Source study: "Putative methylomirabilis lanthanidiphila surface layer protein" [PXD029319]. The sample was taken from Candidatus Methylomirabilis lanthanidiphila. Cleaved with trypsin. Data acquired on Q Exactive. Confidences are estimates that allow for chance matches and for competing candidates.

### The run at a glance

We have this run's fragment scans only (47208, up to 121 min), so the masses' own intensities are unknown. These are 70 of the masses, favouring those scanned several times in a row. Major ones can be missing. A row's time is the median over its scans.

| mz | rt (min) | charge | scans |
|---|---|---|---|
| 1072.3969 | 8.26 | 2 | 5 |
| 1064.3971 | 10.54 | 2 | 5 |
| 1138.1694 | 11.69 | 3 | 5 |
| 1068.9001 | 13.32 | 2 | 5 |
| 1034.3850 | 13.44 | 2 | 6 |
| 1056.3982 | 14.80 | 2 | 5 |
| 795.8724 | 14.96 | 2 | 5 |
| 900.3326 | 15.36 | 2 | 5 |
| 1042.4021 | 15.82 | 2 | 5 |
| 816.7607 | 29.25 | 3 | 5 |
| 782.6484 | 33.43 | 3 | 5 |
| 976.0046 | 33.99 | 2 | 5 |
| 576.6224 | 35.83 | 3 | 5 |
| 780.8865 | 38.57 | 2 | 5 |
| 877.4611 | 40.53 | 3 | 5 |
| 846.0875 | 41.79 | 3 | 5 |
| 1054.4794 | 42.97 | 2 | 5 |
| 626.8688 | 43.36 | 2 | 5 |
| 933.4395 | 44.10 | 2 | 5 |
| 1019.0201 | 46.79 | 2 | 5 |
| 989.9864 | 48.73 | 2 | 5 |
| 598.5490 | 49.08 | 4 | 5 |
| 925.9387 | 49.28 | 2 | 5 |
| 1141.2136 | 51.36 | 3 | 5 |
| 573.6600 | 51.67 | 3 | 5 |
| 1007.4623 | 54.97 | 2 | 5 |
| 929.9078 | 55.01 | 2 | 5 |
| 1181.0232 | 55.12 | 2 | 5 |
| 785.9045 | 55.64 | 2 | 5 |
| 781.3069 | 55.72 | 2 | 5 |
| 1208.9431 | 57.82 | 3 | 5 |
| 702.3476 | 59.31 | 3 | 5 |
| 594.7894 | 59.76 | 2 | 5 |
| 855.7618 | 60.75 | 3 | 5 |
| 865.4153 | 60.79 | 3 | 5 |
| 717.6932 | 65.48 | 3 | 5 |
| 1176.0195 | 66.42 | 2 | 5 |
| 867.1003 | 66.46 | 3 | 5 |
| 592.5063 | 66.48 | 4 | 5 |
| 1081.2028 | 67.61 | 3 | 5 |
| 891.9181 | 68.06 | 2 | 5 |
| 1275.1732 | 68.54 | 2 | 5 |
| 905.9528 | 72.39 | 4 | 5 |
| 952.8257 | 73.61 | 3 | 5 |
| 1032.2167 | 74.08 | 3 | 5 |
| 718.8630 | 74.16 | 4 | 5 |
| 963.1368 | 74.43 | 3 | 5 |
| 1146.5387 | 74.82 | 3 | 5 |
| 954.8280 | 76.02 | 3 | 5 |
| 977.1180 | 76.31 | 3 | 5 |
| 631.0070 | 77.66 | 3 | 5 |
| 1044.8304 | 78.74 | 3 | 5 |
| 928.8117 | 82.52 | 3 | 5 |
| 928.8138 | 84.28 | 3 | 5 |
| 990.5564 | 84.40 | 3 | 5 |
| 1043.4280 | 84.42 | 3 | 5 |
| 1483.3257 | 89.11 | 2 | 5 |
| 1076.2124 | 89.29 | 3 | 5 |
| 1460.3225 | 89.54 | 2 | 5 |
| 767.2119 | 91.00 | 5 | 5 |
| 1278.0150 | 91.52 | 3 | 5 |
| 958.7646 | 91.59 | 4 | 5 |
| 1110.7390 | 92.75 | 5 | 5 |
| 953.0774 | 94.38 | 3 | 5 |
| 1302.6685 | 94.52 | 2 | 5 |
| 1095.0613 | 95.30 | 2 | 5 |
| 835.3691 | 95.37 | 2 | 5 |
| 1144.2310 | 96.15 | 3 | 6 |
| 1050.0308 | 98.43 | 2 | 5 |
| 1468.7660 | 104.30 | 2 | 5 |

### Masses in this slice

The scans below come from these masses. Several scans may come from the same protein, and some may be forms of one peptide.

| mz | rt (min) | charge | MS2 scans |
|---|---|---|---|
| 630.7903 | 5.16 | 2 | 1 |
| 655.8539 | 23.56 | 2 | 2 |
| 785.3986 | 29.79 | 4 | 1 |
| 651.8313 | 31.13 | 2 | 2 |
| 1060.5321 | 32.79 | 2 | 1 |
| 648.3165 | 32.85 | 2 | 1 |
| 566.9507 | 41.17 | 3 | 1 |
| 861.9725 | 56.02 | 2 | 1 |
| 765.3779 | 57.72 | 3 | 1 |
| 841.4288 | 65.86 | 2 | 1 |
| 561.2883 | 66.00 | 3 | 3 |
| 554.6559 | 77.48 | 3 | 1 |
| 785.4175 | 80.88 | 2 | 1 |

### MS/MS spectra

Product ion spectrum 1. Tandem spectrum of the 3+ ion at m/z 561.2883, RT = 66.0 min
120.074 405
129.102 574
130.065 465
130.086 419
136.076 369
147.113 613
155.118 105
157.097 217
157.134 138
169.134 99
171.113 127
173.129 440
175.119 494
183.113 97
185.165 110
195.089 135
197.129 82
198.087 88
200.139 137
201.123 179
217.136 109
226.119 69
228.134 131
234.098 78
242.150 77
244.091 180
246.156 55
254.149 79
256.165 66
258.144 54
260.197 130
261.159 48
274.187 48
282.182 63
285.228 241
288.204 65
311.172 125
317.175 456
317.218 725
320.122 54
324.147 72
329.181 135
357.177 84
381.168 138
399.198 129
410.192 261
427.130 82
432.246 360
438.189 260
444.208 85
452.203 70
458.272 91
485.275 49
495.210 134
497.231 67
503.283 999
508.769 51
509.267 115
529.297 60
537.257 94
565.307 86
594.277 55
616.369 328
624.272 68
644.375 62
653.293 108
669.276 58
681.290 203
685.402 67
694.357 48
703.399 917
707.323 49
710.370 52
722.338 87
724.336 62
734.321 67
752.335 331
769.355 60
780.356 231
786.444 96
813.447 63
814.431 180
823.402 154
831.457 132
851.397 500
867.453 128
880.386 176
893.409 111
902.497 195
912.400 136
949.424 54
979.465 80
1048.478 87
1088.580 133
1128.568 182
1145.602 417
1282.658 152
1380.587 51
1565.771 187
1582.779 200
Leading candidate: VGGWHGWAQSIADGIK (secure)
Ion assignments:
503.283	y5
703.399	y7
317.218	y3
147.113	y1
129.102	a2
851.397	b8
173.129	int. SI-CO
130.086	y1-NH3
1145.602	y11
432.246	y4
616.369	y6
438.189	int. GGWH
780.356	b7
157.097	b2
1582.779	y15
902.497	y9
1128.568	y11-NH3
244.091	int. ADG
814.431	y8-NH3
201.123	int. SI
823.402	a8
1282.658	y12
381.168	int. GWH
329.181	int. QSI
195.089	int. HG
1088.580	y10
831.457	y8
260.197	y2
171.113	int. GI
311.172	int. QSI-H2O
509.267	a5
183.113	int. SI-H2O
537.257	b5
1048.478	b10-H2O
357.177	int. IADG
324.147	int. WH
452.203	int. HGWA
813.447	y8-H2O
594.277	b6
485.275	y5-H2O

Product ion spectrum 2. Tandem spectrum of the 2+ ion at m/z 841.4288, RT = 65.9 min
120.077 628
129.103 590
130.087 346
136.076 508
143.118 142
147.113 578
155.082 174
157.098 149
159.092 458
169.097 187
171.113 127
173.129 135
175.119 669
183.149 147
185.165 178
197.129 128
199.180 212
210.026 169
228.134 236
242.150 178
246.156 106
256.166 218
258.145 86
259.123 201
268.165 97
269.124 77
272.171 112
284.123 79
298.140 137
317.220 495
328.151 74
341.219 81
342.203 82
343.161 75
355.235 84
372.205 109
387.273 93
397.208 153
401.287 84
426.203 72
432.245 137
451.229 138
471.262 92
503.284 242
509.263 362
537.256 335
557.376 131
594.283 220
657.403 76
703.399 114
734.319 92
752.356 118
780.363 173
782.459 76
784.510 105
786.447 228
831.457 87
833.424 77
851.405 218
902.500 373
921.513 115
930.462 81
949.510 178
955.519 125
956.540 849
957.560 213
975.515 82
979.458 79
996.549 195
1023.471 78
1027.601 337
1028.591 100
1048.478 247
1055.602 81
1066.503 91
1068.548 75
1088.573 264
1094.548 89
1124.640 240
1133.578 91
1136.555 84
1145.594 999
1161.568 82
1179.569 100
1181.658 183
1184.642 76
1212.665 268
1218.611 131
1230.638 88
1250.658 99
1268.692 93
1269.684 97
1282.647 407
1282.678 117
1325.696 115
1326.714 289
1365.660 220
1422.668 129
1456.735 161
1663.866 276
The same neutral mass as scan 1, in a different charge state and at about the same time. Recurring here: scan 1's y4, y5, y7, y8, y9, y10, y11 and y12.
Leading candidate: VGGWHGWAQSIADGIK (secure)
Ion assignments:
1145.594	y11
129.103	a2
147.113	y1
317.220	y3
159.092	imm W
1282.647	y12
902.500	y9
509.263	a5
130.087	y1-NH3
537.256	b5
1088.573	y10
1048.478	b10-H2O
503.284	y5
1365.660	b13
594.283	b6
851.405	b8
780.363	b7
157.098	b2
432.245	y4
1422.668	b14
703.399	y7
1179.569	b11
1066.503	b10
831.457	y8
1161.568	b11-H2O
979.458	b9
426.203	b8++

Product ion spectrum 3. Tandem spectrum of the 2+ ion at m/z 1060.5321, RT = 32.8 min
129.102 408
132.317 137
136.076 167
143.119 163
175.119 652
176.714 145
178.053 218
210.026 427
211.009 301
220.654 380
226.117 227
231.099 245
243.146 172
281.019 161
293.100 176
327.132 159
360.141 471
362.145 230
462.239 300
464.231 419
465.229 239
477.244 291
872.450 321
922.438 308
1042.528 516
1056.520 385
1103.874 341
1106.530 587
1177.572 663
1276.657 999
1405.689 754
Leading candidate: TEELNKEVASNSELVQSSR (probable)
Ion assignments:
1276.657	y12
1405.689	y13
1177.572	y11
175.119	y1
1106.530	y10
360.141	b3
872.450	y16-NH3++
477.244	y4
231.099	b2
243.146	int. NK

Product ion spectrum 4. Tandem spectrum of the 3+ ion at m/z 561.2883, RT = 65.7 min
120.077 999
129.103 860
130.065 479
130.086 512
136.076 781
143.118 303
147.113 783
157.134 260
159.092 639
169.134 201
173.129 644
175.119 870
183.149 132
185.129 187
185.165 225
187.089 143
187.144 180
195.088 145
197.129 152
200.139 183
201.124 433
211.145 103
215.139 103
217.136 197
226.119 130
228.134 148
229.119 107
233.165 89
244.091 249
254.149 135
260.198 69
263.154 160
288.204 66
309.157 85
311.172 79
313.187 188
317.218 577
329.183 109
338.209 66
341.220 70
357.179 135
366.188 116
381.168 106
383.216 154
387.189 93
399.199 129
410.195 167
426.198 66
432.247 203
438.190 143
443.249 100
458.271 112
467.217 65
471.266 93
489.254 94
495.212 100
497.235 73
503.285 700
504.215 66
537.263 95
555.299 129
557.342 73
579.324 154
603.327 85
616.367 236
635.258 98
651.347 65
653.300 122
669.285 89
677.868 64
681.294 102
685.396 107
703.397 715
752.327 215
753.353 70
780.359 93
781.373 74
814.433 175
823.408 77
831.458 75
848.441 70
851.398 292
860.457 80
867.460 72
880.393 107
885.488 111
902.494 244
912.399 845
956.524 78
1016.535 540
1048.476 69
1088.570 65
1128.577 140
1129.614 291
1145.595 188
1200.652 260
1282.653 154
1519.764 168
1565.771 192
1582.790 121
The same precursor as scan 1 and at about the same time. Shared peaks include scan 1's y6, y7, y8, y9, y10, y11, y12 and y15.
Leading candidate: VGGWHGWAQSIADGIK (secure)
Ion assignments:
129.103	a2
147.113	y1
703.397	y7
503.285	y5
159.092	imm W
317.218	y3
130.086	y1-NH3
851.398	b8
244.091	int. ADG
902.494	y9
616.367	y6
432.247	y4
1565.771	y15-NH3
1145.595	y11
814.433	y8-NH3
1282.653	y12
438.190	int. GGWH
1128.577	y11-NH3
357.179	int. IADG
1582.790	y15
329.183	int. QSI
685.396	y7-H2O
381.168	int. GWH
537.263	b5
780.359	b7
387.189	int. SIAD
311.172	int. QSI-H2O
831.458	y8
1048.476	b10-H2O
260.198	y2
426.198	b8++
1088.570	y10

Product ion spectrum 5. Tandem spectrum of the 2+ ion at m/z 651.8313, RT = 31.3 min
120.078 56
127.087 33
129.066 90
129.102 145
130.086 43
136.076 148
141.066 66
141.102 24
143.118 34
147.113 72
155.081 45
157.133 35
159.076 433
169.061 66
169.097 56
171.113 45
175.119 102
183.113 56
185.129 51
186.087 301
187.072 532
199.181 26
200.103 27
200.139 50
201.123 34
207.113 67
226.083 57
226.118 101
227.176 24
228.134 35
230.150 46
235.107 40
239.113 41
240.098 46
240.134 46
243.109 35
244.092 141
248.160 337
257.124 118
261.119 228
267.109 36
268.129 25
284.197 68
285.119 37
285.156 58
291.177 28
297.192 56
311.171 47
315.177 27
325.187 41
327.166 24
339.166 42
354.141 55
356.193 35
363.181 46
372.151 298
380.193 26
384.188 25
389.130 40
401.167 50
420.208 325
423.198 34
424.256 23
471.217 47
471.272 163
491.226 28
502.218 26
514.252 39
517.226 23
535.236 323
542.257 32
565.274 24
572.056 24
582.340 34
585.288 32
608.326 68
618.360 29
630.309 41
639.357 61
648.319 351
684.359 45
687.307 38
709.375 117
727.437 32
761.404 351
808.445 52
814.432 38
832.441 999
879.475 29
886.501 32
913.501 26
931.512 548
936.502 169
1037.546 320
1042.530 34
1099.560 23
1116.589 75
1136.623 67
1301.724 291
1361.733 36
Leading candidate: QDGAVGAQ[Deamidated]VSELK (outside chance); or QDGAVAGQ[Deamidated]VSELK (outside chance)
Ion assignments (best match):
832.441	y8
931.512	y9
372.151	b4
129.102	y1-H2O
244.092	b2
147.113	y1
285.156	int. GAVG
226.083	b2-H2O
354.141	b4-H2O
471.217	b5
130.086	y1-NH3
814.432	y8-H2O
228.134	int. GAV
913.501	y9-H2O

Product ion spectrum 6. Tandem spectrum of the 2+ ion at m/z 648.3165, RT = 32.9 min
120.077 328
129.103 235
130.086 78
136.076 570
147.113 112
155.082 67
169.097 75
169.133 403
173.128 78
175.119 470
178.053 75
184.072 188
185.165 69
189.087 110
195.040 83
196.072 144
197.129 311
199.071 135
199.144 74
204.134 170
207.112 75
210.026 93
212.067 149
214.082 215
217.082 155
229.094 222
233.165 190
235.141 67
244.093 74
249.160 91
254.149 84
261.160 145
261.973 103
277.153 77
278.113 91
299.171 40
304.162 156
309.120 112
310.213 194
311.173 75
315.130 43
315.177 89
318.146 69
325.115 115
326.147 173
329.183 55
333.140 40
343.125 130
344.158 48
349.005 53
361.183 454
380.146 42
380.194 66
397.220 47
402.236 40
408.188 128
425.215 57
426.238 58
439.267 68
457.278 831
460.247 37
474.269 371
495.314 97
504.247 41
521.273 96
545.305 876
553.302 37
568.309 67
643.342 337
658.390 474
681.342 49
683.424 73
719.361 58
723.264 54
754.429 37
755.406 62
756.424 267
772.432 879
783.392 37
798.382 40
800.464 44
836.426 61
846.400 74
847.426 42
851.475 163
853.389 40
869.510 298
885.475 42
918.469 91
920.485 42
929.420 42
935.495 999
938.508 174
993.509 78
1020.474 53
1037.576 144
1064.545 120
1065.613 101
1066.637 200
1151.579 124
Leading candidate: GSSEYNLALGER (secure)
Ion assignments:
935.495	y8
772.432	y7
545.305	y5
136.076	imm Y
658.390	y6
175.119	y1
361.183	y3
474.269	y4
214.082	b3-H2O
304.162	y2
343.125	b4-H2O
1151.579	y10
1064.545	y9
918.469	y8-NH3
755.406	y7-NH3
344.158	y3-NH3
380.146	int. SEY
299.171	int. NLA
754.429	y7-H2O
Probable second peptide in the scan: NNPVLIGEPGVGK, charge 2, m/z 647.36; its peaks: y1 147.113, y2 204.134, b2 229.094, b3 326.147, b4 425.215, y5 457.278, y7 643.342, y8 756.424, y9 869.510

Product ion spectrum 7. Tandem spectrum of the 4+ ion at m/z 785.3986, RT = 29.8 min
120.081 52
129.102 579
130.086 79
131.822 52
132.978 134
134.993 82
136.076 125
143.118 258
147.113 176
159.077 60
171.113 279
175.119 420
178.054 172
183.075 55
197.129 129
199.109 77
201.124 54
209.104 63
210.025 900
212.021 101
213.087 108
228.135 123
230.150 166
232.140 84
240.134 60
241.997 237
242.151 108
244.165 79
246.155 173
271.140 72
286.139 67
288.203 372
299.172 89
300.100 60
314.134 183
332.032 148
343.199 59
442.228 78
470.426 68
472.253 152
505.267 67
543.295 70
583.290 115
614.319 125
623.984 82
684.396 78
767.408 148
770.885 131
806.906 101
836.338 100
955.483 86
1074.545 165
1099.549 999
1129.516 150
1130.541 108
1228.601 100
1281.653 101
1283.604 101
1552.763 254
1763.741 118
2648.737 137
Leading candidate: VAASEEKSPTEVAVQAPDTKPTETGAAPEAR with an M+1 precursor (probable)
Ion assignments:
1099.549	y11
175.119	y1
171.113	b2
143.118	a2
314.134	int. PDT
246.155	y2
472.253	y4
1129.516	b11
770.885	y15++
614.319	y6
242.151	b3
1281.653	b13-H2O
1228.601	b12
299.172	int. AVQ
955.483	y19++
442.228	int. EKSP
543.295	y5
286.139	int. SPT
240.134	int. AAP

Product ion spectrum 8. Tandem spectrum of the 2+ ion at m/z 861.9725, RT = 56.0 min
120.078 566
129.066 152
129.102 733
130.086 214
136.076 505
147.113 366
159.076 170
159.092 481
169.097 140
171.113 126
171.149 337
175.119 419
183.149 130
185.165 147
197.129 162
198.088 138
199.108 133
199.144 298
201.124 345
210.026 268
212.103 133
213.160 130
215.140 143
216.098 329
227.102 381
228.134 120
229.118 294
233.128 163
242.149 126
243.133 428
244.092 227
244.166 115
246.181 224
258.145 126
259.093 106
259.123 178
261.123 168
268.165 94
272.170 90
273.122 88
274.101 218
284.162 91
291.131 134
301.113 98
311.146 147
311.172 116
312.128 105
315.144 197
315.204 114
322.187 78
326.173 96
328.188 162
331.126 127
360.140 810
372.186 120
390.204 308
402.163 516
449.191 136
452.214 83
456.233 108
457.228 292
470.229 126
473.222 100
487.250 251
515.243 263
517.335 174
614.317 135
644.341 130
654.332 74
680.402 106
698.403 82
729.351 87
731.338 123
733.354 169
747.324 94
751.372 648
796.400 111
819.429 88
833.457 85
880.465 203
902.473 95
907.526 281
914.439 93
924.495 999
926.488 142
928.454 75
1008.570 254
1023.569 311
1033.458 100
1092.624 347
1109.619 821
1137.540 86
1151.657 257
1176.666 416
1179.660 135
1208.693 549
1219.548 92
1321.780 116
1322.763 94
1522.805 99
Leading candidate: TGDQIVTTGGLYGTIVK (secure)
Ion assignments:
1109.619	y11
129.102	y1-H2O
1208.693	y12
402.163	b4
136.076	imm Y
147.113	y1
216.098	int. TGG
907.526	y9
515.243	b5
1008.570	y10
487.250	a5
246.181	y2
274.101	b3
130.086	y1-NH3
517.335	y5
159.076	b2
198.088	int. TGG-H2O
614.317	b6
228.134	int. GGL
1321.780	y13
680.402	y6
301.113	int. GDQ

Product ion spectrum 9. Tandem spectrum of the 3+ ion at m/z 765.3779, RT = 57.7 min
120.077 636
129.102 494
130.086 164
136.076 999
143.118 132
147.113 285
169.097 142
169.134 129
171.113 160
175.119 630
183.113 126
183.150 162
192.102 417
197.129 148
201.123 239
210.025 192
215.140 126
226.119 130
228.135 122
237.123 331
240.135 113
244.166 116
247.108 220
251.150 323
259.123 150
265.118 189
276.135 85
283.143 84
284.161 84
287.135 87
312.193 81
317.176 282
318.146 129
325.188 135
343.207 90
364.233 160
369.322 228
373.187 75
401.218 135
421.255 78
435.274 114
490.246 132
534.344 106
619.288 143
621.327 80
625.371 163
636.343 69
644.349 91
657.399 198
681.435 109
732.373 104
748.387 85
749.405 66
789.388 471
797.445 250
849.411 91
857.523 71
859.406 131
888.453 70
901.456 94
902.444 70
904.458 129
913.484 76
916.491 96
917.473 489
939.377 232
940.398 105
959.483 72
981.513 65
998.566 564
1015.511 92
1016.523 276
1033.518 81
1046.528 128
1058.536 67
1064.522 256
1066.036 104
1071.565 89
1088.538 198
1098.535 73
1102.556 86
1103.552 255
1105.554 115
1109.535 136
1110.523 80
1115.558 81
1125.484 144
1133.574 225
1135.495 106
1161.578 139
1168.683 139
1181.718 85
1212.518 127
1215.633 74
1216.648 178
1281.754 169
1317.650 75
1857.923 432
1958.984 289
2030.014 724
Leading candidate: YTATGVRPAESPFQGIEWER (secure)
Ion assignments:
136.076	imm Y
2030.014	y18
175.119	y1
917.473	b9
789.388	y6
1857.923	y16
237.123	a2
1958.984	y17
1064.522	y8
1133.574	b11
247.108	b2-H2O
265.118	b2
619.288	y4
1161.578	y9
490.246	y3
318.146	b3-H2O
1046.528	b10
732.373	y5
1066.036	y19++
1015.511	y18++
287.135	y2-NH3
1115.558	b11-H2O
373.187	int. PFQ
749.405	b7

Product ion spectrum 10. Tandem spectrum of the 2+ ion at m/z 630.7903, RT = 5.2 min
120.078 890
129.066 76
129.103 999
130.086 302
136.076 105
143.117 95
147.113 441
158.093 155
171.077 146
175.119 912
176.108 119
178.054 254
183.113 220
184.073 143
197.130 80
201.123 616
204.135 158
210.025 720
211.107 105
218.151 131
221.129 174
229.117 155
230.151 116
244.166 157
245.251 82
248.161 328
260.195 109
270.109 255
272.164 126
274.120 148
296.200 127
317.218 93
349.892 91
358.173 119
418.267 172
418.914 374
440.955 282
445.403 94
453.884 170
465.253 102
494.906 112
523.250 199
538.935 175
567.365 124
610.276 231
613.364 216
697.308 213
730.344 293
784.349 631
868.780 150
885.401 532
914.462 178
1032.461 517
Leading candidate: EVFTSSSSSSSR (secure)
Ion assignments:
175.119	y1
120.078	imm F
784.349	y8
201.123	a2
885.401	y9
1032.461	y10
610.276	y6
697.308	y7
523.250	y5
158.093	y1-NH3
229.117	b2
358.173	b3-H2O
211.107	b2-H2O

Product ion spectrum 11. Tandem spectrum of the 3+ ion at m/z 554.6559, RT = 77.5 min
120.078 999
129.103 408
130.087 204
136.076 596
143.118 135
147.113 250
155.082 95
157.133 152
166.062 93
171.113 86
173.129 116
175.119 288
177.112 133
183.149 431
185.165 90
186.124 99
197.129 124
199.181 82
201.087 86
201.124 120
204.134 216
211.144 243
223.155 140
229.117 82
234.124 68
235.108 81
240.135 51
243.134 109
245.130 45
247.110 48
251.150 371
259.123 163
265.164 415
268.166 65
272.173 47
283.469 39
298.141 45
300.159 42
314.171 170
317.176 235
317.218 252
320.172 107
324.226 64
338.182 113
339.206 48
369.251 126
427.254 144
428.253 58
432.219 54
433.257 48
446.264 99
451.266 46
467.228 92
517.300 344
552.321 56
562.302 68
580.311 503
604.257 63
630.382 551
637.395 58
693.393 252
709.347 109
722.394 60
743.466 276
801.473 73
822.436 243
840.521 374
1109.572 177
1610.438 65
Leading candidate: IHSIELEPLLAELGK (secure)
Ion assignments:
630.382	y6
580.311	b5
129.103	y1-H2O
840.521	y8
251.150	b2
517.300	y5
743.466	y7
317.218	y3
693.393	b6
147.113	y1
822.436	b7
204.134	y2
130.087	y1-NH3
314.171	int. LAE
427.254	int. LLAE
223.155	a2
338.182	b3
320.172	b3-H2O
186.124	y2-H2O
446.264	y4
467.228	int. HSIE
562.302	b5-H2O
324.226	int. PLL
428.253	y4-H2O
637.395	int. PLLAEL
433.257	b4-H2O
451.266	b4

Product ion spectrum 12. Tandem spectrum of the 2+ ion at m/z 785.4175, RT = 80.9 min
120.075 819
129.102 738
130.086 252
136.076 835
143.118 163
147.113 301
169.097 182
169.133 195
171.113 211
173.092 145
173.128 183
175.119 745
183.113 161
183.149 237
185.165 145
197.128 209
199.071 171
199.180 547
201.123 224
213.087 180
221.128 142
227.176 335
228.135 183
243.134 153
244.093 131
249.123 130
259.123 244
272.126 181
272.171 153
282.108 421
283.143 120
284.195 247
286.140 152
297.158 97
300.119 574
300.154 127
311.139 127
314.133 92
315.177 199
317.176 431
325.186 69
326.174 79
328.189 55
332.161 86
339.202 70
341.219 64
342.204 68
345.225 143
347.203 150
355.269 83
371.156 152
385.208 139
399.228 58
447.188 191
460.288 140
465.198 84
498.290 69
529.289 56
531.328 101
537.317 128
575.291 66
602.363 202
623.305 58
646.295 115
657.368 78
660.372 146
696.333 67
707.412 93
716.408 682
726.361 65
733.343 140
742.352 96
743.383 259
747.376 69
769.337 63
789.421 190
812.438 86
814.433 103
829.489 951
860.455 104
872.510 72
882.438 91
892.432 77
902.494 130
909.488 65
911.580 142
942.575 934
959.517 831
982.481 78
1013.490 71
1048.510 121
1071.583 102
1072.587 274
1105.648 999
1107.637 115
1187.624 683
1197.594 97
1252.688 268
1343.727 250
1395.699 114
Leading candidate: DTTFYLLNAAIATR (secure)
Ion assignments:
1105.648	y10
829.489	y8
942.575	y9
136.076	imm Y
175.119	y1
716.408	y7
300.119	b3-H2O
602.363	y6
447.188	b4-H2O
199.071	b2-H2O
347.203	y3
460.288	y4
1395.699	b13
531.328	y5
465.198	b4
341.219	int. LLN

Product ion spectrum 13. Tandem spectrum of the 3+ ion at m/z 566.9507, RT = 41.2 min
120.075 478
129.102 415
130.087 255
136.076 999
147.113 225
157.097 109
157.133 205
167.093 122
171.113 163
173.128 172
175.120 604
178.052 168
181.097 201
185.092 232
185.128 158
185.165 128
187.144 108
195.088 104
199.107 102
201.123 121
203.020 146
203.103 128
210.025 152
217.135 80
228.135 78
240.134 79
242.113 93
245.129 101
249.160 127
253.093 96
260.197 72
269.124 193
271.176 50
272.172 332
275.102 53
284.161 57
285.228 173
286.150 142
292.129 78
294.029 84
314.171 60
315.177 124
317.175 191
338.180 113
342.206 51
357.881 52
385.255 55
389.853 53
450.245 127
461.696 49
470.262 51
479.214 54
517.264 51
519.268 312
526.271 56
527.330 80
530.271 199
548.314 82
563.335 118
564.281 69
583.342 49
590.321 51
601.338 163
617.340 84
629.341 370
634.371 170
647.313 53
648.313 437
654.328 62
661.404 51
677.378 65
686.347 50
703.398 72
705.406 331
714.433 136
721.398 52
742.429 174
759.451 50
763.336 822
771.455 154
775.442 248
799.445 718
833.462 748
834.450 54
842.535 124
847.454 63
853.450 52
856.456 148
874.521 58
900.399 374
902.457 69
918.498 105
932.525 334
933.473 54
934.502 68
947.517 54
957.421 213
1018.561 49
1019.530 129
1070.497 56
Leading candidate: ERPFVLGHDESAWR (secure)
Ion assignments:
763.336	y6
799.445	b7
175.120	y1
648.313	y5
900.399	y7
629.341	b5
519.268	y4
957.421	y8
530.271	b4
269.124	b2-NH3
742.429	b6
771.455	a7
286.150	b2
714.433	a6
315.177	b5++
918.498	b8-H2O
1070.497	y9
526.271	b9++
479.214	y8++
517.264	b9-H2O++

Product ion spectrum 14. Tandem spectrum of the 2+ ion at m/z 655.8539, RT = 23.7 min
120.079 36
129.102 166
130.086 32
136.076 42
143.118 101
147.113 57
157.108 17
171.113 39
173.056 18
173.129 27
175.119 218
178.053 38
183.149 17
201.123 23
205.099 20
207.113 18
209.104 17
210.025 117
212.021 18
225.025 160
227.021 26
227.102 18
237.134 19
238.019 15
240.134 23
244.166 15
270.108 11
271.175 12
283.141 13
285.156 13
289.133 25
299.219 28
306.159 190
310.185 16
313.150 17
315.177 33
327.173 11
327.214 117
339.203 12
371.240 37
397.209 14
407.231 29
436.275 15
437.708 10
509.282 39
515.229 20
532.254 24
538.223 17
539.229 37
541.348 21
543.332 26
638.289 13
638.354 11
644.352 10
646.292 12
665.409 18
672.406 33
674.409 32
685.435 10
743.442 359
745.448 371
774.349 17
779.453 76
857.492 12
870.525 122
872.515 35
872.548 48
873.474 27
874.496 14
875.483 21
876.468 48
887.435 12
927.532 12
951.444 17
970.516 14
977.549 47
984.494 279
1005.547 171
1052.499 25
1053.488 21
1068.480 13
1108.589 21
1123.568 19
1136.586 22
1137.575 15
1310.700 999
Leading candidate: GLRPLQNPEMR (secure)
Ion assignments:
1310.700	precursor
984.494	y8
175.119	y1
306.159	y2
1005.547	b9
327.214	b3
143.118	a2
779.453	b7
977.549	a9
171.113	b2
299.219	a3
289.133	y2-NH3
532.254	y4
1136.586	b10
1108.589	a10
515.229	y4-NH3
1123.568	y9-NH3
665.409	b6
157.108	y1-H2O
774.349	y6
310.185	b3-NH3
887.435	y7
646.292	y5
339.203	int. PLQ

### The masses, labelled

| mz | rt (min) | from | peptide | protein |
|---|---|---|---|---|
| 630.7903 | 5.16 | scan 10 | EVFTSSSSSSSR | KRT16 of Homo sapiens (or a close relative), a contaminant |
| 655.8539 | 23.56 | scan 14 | GLRPLQNPEMR | Membrane protein (A0A564ZGP8) |
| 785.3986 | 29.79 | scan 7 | VAASEEKSPTEVAVQAPDTKPTETGAAPEAR with an M+1 precursor | pal |
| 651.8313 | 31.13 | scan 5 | QDGAVGAQ[Deamidated]VSELK (only a guess) | pal, if the peptide is right |
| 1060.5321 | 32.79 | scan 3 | TEELNKEVASNSELVQSSR | KRT16 of Homo sapiens (or a close relative), a contaminant |
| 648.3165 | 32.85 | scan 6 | GSSEYNLALGER | pal |
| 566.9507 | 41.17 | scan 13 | ERPFVLGHDESAWR | pal |
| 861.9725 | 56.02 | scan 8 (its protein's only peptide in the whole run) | TGDQIVTTGGLYGTIVK | Preprotein translocase (YajC) (A0A564ZG04) (rests on one peptide) |
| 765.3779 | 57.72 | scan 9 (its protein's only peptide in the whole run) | YTATGVRPAESPFQGIEWER | Membrane protein (A0A564ZIL5) (rests on one peptide) |
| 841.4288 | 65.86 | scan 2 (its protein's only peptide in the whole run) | VGGWHGWAQSIADGIK | nuoH (rests on one peptide) |
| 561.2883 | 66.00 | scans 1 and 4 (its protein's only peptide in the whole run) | VGGWHGWAQSIADGIK | nuoH (rests on one peptide) |
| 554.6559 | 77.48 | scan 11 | IHSIELEPLLAELGK | Membrane protein (A0A564ZGP8) |
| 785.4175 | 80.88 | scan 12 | DTTFYLLNAAIATR | Membrane protein (A0A564ZGP8) |

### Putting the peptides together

- Scans 3 and 10: 2 peptides of Keratin, type I cytoskeletal 16 (KRT16, P08779, Homo sapiens), a common contaminant. These scans cover residues 312-330 and 442-453 of its 473 residues.
- Scans 6, 7 and 13: 3 peptides of Peptidoglycan-associated lipoprotein (pal, A0A564ZKW0). These scans cover residues 56-86, 150-161 and 188-201 of its 213 residues. Scan 5 may belong here too.
- Scans 11, 12 and 14: 3 peptides of Membrane protein (MELA_00894, A0A564ZGP8). These scans cover residues 459-472, 551-561 and 576-590 of its 598 residues.